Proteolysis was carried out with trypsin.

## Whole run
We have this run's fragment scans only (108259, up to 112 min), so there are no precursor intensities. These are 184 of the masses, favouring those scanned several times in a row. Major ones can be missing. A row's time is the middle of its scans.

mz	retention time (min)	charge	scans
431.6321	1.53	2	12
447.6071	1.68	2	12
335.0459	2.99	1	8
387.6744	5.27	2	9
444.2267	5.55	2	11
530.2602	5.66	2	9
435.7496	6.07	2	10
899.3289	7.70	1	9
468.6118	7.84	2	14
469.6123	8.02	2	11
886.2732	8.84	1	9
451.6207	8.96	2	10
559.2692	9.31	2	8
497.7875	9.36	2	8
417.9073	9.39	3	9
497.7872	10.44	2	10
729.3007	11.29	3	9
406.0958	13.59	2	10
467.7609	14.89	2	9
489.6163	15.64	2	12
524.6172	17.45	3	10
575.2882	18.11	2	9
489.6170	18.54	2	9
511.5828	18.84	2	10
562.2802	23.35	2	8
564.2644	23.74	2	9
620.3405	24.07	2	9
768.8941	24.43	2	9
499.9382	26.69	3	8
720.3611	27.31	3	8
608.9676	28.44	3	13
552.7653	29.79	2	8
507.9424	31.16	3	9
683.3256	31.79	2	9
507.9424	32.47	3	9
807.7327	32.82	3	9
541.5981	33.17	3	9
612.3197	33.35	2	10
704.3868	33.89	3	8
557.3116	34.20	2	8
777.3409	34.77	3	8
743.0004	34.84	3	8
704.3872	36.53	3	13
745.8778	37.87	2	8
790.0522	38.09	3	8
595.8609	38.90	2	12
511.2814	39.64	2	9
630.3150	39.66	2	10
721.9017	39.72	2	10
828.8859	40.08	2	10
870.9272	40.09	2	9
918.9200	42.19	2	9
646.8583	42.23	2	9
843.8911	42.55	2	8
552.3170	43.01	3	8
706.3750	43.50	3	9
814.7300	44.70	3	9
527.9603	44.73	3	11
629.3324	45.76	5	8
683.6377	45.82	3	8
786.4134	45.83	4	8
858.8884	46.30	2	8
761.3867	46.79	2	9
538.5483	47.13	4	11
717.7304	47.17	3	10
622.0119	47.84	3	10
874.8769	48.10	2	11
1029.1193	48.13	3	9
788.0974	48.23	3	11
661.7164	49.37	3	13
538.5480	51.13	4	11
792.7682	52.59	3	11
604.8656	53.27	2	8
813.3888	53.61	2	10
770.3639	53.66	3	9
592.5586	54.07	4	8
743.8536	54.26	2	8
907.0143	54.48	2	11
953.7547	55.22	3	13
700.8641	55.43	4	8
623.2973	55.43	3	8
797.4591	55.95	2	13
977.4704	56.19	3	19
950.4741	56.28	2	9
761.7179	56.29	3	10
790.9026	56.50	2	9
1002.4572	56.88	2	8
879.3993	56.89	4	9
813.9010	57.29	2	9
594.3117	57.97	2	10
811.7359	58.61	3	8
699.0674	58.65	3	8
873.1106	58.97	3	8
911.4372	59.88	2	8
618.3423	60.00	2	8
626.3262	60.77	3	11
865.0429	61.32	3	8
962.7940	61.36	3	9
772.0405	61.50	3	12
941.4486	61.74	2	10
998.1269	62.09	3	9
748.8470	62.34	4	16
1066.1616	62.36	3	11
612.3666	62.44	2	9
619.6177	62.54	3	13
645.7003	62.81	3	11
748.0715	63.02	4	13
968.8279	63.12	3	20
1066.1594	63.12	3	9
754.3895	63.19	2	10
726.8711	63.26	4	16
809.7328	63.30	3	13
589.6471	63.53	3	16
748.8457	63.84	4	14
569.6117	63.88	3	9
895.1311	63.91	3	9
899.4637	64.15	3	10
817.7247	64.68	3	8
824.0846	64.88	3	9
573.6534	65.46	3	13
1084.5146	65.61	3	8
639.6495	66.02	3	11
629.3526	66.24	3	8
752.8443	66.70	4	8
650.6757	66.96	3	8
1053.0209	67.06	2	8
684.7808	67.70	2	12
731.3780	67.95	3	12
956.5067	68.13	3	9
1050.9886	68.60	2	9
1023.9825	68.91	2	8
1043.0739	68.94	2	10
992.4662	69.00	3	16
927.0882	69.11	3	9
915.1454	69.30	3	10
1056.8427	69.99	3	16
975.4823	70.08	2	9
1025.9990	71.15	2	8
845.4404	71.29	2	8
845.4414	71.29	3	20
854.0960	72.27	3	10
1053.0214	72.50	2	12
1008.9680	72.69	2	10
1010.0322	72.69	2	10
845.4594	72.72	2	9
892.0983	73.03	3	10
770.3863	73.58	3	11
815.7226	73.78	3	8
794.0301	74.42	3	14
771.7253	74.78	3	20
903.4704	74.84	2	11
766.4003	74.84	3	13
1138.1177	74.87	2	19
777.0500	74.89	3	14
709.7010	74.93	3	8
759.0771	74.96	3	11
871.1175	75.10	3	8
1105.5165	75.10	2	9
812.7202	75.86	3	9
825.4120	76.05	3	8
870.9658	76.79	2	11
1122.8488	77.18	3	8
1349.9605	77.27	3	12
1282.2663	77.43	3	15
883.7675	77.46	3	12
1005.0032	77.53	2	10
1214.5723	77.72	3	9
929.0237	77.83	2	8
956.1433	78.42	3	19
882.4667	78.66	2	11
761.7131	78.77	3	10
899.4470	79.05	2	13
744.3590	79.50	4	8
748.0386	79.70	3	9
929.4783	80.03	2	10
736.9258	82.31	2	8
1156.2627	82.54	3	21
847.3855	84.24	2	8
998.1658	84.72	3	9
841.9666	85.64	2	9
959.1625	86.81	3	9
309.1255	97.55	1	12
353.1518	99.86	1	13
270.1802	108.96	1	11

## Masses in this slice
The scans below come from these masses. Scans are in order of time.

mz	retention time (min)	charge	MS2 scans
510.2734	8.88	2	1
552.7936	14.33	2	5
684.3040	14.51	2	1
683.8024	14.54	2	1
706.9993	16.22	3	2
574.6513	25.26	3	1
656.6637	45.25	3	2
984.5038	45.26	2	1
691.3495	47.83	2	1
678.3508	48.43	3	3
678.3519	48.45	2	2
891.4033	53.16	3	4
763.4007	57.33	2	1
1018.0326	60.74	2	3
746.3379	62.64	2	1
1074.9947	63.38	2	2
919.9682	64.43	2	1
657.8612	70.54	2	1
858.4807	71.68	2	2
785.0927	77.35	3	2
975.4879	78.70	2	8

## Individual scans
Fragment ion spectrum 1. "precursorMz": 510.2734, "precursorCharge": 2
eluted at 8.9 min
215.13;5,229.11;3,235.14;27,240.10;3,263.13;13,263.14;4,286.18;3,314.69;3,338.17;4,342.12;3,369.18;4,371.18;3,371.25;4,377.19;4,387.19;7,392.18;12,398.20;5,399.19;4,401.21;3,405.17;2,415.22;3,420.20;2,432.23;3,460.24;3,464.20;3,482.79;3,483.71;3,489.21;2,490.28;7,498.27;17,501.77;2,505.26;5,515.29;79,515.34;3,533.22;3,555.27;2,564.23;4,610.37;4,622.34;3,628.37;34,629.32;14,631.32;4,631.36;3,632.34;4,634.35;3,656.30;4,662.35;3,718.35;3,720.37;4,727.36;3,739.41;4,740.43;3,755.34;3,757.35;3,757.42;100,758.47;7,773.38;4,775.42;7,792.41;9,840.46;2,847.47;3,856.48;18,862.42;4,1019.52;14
Peak identities: y(6) (757.42), y(4) (515.29), y(5) (628.37), a(2) (235.14), y(7) (856.48), y(4)-NH3 (498.27), b(3) (392.18), b(4) (505.26), y(5)-H2O (610.37), PDR internal (369.18), y(6)-H2O (739.41), b(2) (263.14), y(2)-NH3 (286.18), y(5)++ (314.69), y(3)-NH3 (401.21), prec-NH3++ (501.77)
Leading candidate: YVEIPDRK [0.75]

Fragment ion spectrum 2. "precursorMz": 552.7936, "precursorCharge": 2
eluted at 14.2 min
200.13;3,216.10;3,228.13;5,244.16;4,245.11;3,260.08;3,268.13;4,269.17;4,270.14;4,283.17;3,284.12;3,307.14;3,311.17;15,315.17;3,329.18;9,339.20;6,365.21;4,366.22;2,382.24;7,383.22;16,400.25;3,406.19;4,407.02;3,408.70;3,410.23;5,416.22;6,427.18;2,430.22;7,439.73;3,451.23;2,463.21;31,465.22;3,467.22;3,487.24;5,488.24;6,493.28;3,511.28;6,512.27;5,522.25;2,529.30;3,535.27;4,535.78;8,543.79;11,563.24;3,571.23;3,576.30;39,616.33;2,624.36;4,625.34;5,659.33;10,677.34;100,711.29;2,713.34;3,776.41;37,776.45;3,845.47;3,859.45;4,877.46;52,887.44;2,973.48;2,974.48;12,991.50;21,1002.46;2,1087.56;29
Peak identities: y(7) (677.34), y(9) (877.46), y(6) (576.30), y(8) (776.41), y(5) (463.21), y(10) (991.50), b(3)-H2O (311.17), y(10)-NH3 (974.48), prec-H2O++ (543.79), y(7)-H2O (659.33), b(3) (329.18), y(9)-H2O++ (430.22), b(5)-H2O (511.28), b(6)-NH3 (625.34), b(5)-NH3 (512.27), b(6)-H2O (624.36), y(4) (406.19), y(9)-H2O (859.45), NT internal (216.10), NTV internal (315.17), b(5) (529.30), y(2)-NH3 (245.11), y(10)-H2O (973.48)
Leading candidate: INTVTIGSGDK [0.99]

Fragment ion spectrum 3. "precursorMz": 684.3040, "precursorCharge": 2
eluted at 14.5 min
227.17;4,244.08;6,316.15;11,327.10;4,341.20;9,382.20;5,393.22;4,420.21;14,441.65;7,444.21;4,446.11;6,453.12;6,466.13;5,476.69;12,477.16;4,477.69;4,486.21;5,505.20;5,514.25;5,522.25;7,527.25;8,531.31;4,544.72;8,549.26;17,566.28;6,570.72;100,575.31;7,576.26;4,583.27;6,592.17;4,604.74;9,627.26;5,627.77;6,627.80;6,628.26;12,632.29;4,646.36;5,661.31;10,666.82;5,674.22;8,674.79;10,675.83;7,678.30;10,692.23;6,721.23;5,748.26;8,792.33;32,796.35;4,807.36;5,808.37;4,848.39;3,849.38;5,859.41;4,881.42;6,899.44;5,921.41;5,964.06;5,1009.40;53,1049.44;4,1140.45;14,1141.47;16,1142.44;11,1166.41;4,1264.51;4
Peak identities: y(10)++ (570.72), y(9) (1009.40), y(7) (792.33), y(5) (549.26), y(4) (420.21), y(10) (1140.45), y(8)++ (476.69), y(6) (678.30), prec-H2O++ (674.79), y(11)++ (627.26), y(9)++ (505.20)
Leading candidate: LIMGC[Carbamidomethyl]NEETGSR picked at isotope +1 [0.99]

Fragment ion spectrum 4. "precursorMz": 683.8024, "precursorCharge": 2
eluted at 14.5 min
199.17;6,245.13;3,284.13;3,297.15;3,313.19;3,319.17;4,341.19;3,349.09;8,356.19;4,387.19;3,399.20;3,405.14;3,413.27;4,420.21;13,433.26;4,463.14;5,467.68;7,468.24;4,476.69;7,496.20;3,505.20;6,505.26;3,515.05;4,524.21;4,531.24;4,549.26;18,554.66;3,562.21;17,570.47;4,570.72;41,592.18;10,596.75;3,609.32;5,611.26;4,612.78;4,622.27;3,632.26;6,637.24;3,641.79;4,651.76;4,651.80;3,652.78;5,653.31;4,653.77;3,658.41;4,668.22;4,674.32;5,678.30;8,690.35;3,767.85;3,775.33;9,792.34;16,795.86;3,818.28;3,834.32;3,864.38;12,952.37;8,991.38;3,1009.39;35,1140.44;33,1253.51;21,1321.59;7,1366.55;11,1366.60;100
Peak identities: prec (1366.60), y(10)++ (570.72), y(9) (1009.39), y(11) (1253.51), y(5) (549.26), y(10)-NH3++ (562.21), y(7) (792.34), y(4) (420.21), y(6) (678.30), y(8) (952.37), y(8)++ (476.69), y(8)-H2O++ (467.68), y(9)++ (505.20), y(3) (319.17), y(5)-H2O (531.24), IM internal (245.13), y(9)-H2O (991.38)
Leading candidate: LIMGC[Carbamidomethyl]NEETGSR [0.99]

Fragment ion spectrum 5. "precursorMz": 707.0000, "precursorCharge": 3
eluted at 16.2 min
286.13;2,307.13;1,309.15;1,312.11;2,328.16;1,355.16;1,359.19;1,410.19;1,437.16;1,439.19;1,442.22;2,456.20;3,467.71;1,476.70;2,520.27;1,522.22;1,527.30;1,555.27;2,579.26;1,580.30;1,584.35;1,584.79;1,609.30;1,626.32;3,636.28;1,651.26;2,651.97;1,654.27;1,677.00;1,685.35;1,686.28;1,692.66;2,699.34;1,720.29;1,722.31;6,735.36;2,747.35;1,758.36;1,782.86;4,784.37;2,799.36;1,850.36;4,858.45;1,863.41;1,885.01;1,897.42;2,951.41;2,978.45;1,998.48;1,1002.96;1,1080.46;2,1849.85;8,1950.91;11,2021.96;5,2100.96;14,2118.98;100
Peak identities: prec (2118.98), y(18) (1950.91), y(17) (1849.85), y(6) (722.31), y(19) (2021.96), y(14)++ (782.86), y(7) (850.36), b(5) (456.20), b(7) (626.32), y(8) (951.41), b(6) (555.27), y(5) (651.26), y(9) (1080.46), y(8)-NH3++ (467.71), b(12)++ (584.79), b(11)++ (520.27), b(17)++ (863.41), b(4)-H2O (309.15), b(14)++ (699.34), y(4) (522.22), y(13)++ (747.35), y(19)-NH3++ (1002.96)
Leading candidate: PATGEVAGDKIETQAEQSC[Carbamidomethyl]K [0.99]

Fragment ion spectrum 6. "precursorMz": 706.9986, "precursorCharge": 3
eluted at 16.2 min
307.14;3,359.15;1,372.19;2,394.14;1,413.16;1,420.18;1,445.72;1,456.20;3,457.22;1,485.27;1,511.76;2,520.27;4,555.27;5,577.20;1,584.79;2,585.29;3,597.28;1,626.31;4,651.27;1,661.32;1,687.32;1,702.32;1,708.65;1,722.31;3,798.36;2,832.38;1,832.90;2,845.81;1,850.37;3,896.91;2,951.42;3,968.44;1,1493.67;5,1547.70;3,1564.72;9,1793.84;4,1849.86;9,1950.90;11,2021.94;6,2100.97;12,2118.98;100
Same precursor as scan 5 and at about the same time. The peaks in common include scan 5's b(12)++, y(5), y(6), y(7), y(8), y(17), y(18) and y(19).
Peak identities: prec (2118.98), y(18) (1950.90), y(17) (1849.86), y(14) (1564.72), y(19) (2021.94), y(13) (1493.67), b(6) (555.27), b(11)++ (520.27), b(7) (626.31), y(2) (307.14), y(8) (951.42), b(12)++ iso1 (585.29), y(7) (850.37), b(5) (456.20), y(6) (722.31), y(14)-NH3 (1547.70), b(12)++ (584.79), b(9) (798.36), AGDK internal (372.19), y(16)++ (896.91), b(11)-NH3++ (511.76), y(5) (651.27), y(7)-H2O (832.38), y(11)++ (661.32), ETQ internal (359.15), y(10)++ (597.28)
Leading candidate: PATGEVAGDKIETQAEQSC[Carbamidomethyl]K [0.99]

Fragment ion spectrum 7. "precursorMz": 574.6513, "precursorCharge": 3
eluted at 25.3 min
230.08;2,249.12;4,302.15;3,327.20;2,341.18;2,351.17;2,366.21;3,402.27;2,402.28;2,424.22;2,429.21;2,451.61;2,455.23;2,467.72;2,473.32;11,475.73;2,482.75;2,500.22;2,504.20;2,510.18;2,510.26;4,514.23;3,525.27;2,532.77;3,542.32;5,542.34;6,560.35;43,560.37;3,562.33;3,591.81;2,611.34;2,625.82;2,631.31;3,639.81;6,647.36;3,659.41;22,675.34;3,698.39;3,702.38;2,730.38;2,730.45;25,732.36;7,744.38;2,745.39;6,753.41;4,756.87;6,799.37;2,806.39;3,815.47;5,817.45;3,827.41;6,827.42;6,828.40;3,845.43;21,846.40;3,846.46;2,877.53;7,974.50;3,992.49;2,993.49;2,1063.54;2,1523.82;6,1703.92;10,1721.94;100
Peak identities: prec (1721.94), y(5) (560.35), y(7) (730.45), y(6) (659.41), b(8) (845.43), y(4) (473.32), y(8) (877.53), b(8)-H2O (827.42), b(5) (542.34), y(14)-NH3++ (753.41), b(8)-NH3 (828.40), y(12)++ (647.36), b(9)-H2O (974.50), b(9) (992.49), b(9) iso1 (993.49), b(6)-H2O (611.34), b(7) (744.38), b(10) (1063.54), y(3) (402.28)
Leading candidate: KAQTLSDTFAVSAVKR [0.99]

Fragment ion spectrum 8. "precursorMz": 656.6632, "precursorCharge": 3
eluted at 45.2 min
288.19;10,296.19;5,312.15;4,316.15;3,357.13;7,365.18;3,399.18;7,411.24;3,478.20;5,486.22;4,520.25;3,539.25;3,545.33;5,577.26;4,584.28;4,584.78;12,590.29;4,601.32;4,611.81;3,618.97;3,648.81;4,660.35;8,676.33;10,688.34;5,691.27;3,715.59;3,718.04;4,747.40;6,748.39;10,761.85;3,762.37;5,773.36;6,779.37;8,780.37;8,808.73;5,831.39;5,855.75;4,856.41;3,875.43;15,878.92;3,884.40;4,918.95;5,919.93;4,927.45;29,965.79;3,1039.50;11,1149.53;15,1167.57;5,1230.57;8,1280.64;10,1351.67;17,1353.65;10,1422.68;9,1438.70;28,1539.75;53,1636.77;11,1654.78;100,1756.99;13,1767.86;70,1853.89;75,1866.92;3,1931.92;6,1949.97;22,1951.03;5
Peak identities: y(14) (1654.78), y(15) (1767.86), y(13) (1539.75), y(12) (1438.70), y(11) (1351.67), y(15)-H2O++ (875.43), y(9)-H2O (1149.53), y(14)-H2O (1636.77), y(8) (1039.50), y(10) (1280.64), y(5) (660.35), y(6) (747.40), b(7) (688.34), y(16)-H2O++ (918.95), b(3)-H2O (296.19), y(4) (545.33), y(9) (1167.57), y(9)++ (584.28), y(13)-NH3++ (761.85), y(8)++ (520.25), y(16)+++ (618.97), SID internal (316.15)
Leading candidate: ISIDTSAIQYESDKEIR [0.99]

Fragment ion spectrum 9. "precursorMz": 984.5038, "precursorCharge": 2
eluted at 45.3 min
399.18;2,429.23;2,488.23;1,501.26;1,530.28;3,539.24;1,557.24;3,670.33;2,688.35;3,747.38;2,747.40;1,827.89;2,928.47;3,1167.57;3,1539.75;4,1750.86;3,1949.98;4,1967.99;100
Same neutral mass as scan 8, in a different charge state and at about the same time. The peaks in common include scan 8's b(7), y(6) and y(13).
Peak identities: prec (1967.99), y(13) (1539.75), b(5) (530.28), b(7) (688.35), b(7)-H2O (670.33), b(4) (429.23), y(14)++ (827.89), y(6) (747.40)
Leading candidate: ISIDTSAIQYESDKEIR [0.90]

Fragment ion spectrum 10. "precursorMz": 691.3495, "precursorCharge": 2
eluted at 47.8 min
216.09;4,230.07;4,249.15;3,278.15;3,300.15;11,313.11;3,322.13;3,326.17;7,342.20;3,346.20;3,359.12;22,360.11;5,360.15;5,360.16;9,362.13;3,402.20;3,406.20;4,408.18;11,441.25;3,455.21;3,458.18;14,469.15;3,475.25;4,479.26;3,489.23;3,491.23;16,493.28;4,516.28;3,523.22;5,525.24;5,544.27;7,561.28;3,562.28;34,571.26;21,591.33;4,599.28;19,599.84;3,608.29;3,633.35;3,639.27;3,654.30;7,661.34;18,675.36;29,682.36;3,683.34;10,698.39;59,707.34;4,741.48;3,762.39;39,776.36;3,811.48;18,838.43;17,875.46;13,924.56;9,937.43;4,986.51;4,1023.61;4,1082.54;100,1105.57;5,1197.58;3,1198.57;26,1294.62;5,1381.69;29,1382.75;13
Peak identities: y(7) (762.39), y(6) (661.34), y(4) (491.23), y(8) (875.46), y(10)-H2O++ (544.27), y(10) (1105.57), b(3) (406.20), prec-H2O++ (682.36), b(4)-H2O (489.23)
Leading candidate: LYETLTGIQMGR [0.98]

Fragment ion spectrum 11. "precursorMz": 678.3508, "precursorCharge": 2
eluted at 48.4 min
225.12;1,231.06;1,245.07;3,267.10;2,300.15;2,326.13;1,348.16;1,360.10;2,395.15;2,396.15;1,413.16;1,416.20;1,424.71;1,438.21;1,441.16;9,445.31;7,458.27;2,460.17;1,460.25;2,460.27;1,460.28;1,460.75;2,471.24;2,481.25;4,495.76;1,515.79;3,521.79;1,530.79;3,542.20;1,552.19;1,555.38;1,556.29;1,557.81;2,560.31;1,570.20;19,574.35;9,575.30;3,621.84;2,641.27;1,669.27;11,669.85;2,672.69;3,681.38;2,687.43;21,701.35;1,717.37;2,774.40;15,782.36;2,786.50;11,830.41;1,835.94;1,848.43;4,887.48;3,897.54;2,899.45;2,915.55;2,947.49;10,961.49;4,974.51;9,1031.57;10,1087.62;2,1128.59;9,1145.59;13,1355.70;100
Peak identities: prec (1355.70), y(6) (687.43), b(5) (570.20), y(10) (1145.59), y(7) (786.50), b(6) (669.27), y(5) (574.35), b(4) (441.16), y(4) (445.31), y(9)++ (515.79), y(8)-H2O (897.54), y(8)++ (458.27), EVLE internal (471.24), y(8) (915.55), LEG internal (300.15), DDE internal (360.10), b(5)-H2O (552.19), a(4) (413.16), a(6) (641.27), b(3) (326.13)
Leading candidate: [Gln->pyro-Glu]-QVDDEVLEGLKK [0.99]

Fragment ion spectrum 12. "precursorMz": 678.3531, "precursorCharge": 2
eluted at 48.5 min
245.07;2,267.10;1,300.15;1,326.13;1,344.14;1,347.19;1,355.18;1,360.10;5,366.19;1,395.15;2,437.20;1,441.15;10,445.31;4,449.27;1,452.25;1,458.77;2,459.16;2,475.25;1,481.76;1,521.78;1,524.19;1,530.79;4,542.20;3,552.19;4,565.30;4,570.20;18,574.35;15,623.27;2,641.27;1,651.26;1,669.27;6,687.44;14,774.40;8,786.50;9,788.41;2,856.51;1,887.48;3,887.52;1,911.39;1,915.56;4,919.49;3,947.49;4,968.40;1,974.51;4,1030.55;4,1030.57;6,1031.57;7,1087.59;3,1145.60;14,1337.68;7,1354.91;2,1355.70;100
Same precursor as scan 11 and at about the same time. Shared peaks include that scan's b(5), b(6), y(4), y(5), y(6), y(7), y(8) and y(10).
Peak identities: prec (1355.70), b(5) (570.20), y(5) (574.35), y(6) (687.44), y(10) (1145.60), b(4) (441.15), y(7) (786.50), y(9) iso1 (1031.57), y(9) (1030.57), b(6) (669.27), DDE internal (360.10), y(8) (915.56), y(4) (445.31), b(5)-H2O (552.19), a(5) (542.20), b(8) (911.39), LEG internal (300.15), a(6) (641.27), y(8)-H2O++ (449.27), b(6)-H2O (651.26), b(9) (968.40)
Leading candidate: [Gln->pyro-Glu]-QVDDEVLEGLKK [0.99]

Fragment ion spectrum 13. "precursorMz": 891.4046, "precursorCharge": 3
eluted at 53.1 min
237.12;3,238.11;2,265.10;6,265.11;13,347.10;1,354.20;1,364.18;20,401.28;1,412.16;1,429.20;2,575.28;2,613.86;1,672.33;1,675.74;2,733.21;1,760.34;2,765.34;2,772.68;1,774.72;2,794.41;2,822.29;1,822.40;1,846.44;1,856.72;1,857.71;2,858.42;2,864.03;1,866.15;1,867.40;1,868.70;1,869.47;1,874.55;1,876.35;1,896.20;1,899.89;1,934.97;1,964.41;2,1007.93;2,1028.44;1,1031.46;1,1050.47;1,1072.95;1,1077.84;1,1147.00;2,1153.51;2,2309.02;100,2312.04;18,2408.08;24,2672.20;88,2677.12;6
Peak identities: y(20) (2309.02), prec (2672.20), y(21) (2408.08), b(3) (364.18), b(2) (265.11), y(16)++ (964.41), b(5) (575.28), b(14)++ (760.34), y(9) (1153.51), GLEE internal (429.20), y(15)++ (899.89), C[Carbamidomethyl]AD internal (347.10), y(3) (401.28)
Leading candidate: TYVPNGLEEDSDKAC[Carbamidomethyl]ADYNEIIR [0.90]

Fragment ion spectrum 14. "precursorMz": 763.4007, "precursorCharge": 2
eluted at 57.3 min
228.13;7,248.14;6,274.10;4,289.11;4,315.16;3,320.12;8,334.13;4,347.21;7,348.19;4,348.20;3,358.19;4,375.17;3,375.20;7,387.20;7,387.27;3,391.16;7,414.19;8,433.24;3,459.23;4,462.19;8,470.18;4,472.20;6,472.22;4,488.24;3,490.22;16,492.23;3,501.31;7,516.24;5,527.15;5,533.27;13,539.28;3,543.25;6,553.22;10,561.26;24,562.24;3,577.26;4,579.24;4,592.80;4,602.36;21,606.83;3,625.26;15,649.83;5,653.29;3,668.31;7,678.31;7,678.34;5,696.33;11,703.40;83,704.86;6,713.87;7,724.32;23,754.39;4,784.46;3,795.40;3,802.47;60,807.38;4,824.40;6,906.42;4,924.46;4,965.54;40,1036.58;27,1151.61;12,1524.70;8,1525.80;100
Peak identities: prec (1525.80), y(6) (703.40), y(7) (802.47), y(8) (965.54), y(9) (1036.58), b(6) (561.26), b(7) (724.32), y(5) (602.36), b(5) (490.22), a(6) (533.27), y(10) (1151.61), a(7) (696.33), GFD internal (320.12), a(4) (347.21), y(13)++ (713.87), b(4) (375.20), AGFD internal (391.16), y(4) (501.31), b(3) (228.13), y(13)-H2O++ (704.86), b(6)-H2O (543.25), y(12)++ (678.34), y(11)++ (649.83), b(9)-H2O (906.42), b(9) (924.46), b(5)-H2O (472.22), FDA internal (334.13), prec-H2O++ (754.39), y(7)-H2O (784.46), TNV internal (315.16), y(3) (387.27)
Leading candidate: VAGFDAYVTTNVIR [0.99]

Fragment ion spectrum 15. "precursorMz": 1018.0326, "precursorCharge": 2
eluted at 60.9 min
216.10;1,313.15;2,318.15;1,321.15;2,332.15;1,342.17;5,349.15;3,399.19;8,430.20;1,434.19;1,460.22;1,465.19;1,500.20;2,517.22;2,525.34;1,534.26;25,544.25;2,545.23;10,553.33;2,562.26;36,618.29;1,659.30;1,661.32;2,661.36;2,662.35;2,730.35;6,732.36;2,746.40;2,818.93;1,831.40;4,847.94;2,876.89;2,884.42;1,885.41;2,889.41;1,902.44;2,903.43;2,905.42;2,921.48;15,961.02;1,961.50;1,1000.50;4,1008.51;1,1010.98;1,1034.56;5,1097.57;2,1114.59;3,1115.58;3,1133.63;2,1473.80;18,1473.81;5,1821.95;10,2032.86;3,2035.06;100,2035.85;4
Peak identities: prec (2035.06), b(5) (562.26), y(14) (1473.80), y(8) (921.48), y(17) (1821.95), b(5)-NH3 (545.23), b(4) (399.19), b(7) (730.35), b(3) (342.17), y(9) (1034.56), b(8) (831.40), b(11) (1114.59), y(6) (661.36), b(9)-NH3 (885.41), b(5)-H2O (544.25), b(9) (902.44), y(10) (1133.63), b(11)-NH3 (1097.57), y(15)++ (818.93), y(18)++ (961.02), b(6) (659.30), GYP internal (318.15), SQ internal (216.10), b(9)-H2O (884.42)
Leading candidate: NVQGYPATAVLPYSQALSR [0.99]

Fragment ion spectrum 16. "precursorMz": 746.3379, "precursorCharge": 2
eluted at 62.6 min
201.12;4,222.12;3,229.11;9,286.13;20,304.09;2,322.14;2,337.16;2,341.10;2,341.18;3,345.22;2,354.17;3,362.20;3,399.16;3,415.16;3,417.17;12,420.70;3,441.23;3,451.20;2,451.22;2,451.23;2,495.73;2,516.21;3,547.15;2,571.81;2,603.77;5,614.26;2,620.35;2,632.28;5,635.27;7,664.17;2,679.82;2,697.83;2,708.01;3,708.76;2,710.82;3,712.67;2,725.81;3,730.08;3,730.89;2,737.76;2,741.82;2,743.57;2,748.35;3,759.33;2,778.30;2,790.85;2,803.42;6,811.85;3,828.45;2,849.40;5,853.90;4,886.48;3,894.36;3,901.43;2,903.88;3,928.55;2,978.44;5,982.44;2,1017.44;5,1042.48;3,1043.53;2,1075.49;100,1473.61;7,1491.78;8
Peak identities: y(8) (1075.49), b(3) (286.13), b(4) (417.17), b(2) (229.11), y(4) (635.27), y(7) (978.44), y(9)++ (603.77), y(6) (849.40), y(10)++ (632.28), a(2) (201.12), y(5) (748.35), PETL internal (441.23), GMPE internal (415.16), b(4)-H2O (399.16), y(11)-H2O++ (679.82)
Leading candidate: DLGMPETLWNC[Carbamidomethyl]R [0.99]

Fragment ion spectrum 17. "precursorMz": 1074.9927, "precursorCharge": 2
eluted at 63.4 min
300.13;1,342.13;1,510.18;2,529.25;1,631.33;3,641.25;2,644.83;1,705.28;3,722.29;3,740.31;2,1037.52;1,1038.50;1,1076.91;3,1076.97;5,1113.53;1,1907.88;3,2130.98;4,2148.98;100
Peak identities: prec (2148.98), y(5) (631.33), b(6) (641.25), b(7) (740.31), b(3) (300.13)
Leading candidate: NQGPEDVC[Carbamidomethyl]VLNYEDEVLR [0.60]

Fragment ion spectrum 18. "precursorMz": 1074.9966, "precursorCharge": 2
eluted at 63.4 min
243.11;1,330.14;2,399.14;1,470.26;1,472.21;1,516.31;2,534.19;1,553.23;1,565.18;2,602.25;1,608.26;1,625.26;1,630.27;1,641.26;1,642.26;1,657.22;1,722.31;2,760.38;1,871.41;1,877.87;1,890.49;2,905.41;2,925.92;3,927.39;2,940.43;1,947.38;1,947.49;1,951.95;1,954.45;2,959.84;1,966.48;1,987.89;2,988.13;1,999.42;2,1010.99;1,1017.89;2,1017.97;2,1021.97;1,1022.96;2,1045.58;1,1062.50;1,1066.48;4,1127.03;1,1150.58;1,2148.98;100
Peak identities: prec (2148.98), prec-NH3++ (1066.48), b(9) (999.42), b(7)-H2O (722.31), y(4) (516.31), y(17)++ (1017.97), y(6) (760.38), b(6) (641.26), b(2) (243.11), y(9) (1150.58)
Leading candidate: NQGPEDVC[Carbamidomethyl]VLNYEDEVLR [0.90]

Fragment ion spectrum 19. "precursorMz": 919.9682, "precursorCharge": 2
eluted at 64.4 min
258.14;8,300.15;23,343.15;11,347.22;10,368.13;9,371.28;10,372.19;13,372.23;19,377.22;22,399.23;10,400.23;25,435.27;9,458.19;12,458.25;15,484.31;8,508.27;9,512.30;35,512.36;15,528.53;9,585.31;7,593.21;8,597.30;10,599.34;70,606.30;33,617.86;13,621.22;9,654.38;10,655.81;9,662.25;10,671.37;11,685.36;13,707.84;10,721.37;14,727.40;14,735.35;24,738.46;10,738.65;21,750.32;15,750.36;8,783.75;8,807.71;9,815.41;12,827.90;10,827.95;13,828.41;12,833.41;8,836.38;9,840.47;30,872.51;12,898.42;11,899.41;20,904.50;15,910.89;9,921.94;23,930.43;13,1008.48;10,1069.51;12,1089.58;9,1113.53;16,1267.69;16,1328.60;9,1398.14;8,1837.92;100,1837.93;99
Peak identities: b(6) (599.34), b(5) (512.30), y(6) (606.30), b(8) (840.47), y(7) (735.35), b(7) (727.40), y(15)++ iso1 (828.41), y(8) (898.42), b(4) (399.23), y(15)++ (827.90), y(12)-NH3++ (655.81)
Leading candidate: LADVLSQITYEGDSSLK [0.99]

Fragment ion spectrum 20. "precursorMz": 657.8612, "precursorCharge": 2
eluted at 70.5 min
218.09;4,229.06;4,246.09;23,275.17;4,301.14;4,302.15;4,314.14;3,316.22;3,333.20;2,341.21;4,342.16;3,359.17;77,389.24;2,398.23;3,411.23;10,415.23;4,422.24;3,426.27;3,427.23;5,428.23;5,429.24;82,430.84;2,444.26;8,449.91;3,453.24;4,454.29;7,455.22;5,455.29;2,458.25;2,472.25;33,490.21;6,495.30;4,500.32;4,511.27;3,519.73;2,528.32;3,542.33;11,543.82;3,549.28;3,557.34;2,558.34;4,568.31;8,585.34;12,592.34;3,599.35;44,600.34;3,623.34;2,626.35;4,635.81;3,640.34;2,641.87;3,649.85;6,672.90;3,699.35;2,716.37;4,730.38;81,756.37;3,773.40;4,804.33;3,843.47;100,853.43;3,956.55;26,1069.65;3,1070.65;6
Peak identities: y(9) (843.47), y(5) (429.24), y(8) (730.38), b(3) (359.17), y(7) (599.35), b(4) (472.25), y(10) (956.55), b(2) (246.09), b(5) (585.34), y(6) (542.33), b(5)-NH3 (568.31), a(4) (444.26), b(4)-NH3 (455.22), b(2)-NH3 (229.06), a(2) (218.09), b(7) (773.40), b(6) (716.37), NLL internal (341.21), y(3) (275.17), LIMG internal (415.23), y(12)++ (592.34), b(7)-NH3 (756.37), y(9)++ (422.24), y(11) (1069.65), b(6)-NH3 (699.35)
Leading candidate: MNLLIMGLPGAGK [0.99]

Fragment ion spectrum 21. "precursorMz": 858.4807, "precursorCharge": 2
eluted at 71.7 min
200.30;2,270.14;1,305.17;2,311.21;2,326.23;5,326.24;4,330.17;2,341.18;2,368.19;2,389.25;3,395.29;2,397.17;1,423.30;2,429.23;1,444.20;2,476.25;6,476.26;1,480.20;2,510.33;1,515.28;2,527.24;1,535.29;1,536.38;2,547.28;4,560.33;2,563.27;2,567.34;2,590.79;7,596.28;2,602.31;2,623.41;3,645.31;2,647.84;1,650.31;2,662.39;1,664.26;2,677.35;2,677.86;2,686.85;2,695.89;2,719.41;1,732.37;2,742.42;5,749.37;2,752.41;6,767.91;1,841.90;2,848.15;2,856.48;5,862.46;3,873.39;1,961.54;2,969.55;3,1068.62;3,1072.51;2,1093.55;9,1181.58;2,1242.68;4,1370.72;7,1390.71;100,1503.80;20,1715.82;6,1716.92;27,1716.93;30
Peak identities: y(14) (1390.71), y(15) (1503.80), y(11) (1093.55), y(12)++ (590.79), y(15)++ (752.41), y(11)++ (547.28), b(6) (623.41), b(4) (423.30), b(5) (536.38), y(8)-NH3 (749.37), y(14)-H2O++ (686.85)
Leading candidate: IVIPISPTETGGSLFGK [0.90]

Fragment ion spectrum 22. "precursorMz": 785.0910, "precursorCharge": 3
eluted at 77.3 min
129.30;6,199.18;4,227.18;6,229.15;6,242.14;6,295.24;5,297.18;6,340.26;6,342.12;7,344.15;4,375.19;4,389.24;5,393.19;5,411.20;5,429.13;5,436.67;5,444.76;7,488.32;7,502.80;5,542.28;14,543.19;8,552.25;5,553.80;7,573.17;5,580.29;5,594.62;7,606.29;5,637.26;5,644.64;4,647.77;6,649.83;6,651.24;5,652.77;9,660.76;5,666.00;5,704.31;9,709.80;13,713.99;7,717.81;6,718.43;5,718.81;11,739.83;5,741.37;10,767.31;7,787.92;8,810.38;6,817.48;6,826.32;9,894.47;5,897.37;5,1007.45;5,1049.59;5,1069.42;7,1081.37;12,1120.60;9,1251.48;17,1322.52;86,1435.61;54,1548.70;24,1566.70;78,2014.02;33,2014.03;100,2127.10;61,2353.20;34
Peak identities: y(18) (2014.03), y(19) (2127.10), y(20)++ (1120.60), y(4) (488.32), y(8)++ (444.76), y(7) (817.48), b(3) (340.26), y(16)++ (894.47), a(2) (199.18)
Leading candidate: ILLPEDVSQDELLATIDKVNK [0.40]

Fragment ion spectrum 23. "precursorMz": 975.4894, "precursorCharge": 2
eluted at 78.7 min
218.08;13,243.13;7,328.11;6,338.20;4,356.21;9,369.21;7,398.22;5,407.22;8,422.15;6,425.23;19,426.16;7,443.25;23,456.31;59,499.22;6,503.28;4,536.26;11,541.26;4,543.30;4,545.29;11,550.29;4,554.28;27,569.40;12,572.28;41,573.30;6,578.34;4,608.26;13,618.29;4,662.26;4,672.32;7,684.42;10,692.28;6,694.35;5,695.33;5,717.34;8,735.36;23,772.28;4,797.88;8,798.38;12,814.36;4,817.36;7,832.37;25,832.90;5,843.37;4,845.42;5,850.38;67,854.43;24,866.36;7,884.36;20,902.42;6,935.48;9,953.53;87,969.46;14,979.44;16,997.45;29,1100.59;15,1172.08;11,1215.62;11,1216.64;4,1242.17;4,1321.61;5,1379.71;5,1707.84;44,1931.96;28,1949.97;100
Peak identities: prec (1949.97), y(9) (953.53), b(7) (850.38), y(4) (456.31), y(15) (1707.84), b(5) (572.28), b(8) (997.45), b(5)-H2O (554.28), b(7)-H2O (832.37), y(15)++ (854.43), b(4) (443.25), b(6) (735.36), b(4)-H2O (425.23), b(8)-H2O (979.44), y(10) (1100.59), y(14)++ iso1 (798.38), y(5) (569.40), y(11) (1215.62), y(6) (684.42), b(3) (356.21), b(6)-H2O (717.34), y(14)++ (797.88), b(2) (243.13), y(15)-H2O++ (845.42), b(3)-H2O (338.20)
Leading candidate: ELLSEYDFPGDDIPVIK [0.99]

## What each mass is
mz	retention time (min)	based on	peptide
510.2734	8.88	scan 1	YVEIPDRK (uncertain)
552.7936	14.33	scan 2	INTVTIGSGDK
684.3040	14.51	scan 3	LIMGC[Carbamidomethyl]NEETGSR picked at isotope +1
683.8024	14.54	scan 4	LIMGC[Carbamidomethyl]NEETGSR
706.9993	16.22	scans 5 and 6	PATGEVAGDKIETQAEQSC[Carbamidomethyl]K
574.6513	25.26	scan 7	KAQTLSDTFAVSAVKR
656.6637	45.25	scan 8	ISIDTSAIQYESDKEIR
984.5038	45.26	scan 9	ISIDTSAIQYESDKEIR
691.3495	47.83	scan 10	LYETLTGIQMGR
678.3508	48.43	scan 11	[Gln->pyro-Glu]-QVDDEVLEGLKK
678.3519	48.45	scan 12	[Gln->pyro-Glu]-QVDDEVLEGLKK
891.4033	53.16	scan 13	TYVPNGLEEDSDKAC[Carbamidomethyl]ADYNEIIR
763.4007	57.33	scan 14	VAGFDAYVTTNVIR
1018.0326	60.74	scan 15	NVQGYPATAVLPYSQALSR
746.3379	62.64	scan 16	DLGMPETLWNC[Carbamidomethyl]R
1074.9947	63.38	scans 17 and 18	NQGPEDVC[Carbamidomethyl]VLNYEDEVLR
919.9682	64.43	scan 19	LADVLSQITYEGDSSLK
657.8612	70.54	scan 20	MNLLIMGLPGAGK
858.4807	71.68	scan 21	IVIPISPTETGGSLFGK
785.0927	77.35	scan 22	ILLPEDVSQDELLATIDKVNK (only a guess)
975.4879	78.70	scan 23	ELLSEYDFPGDDIPVIK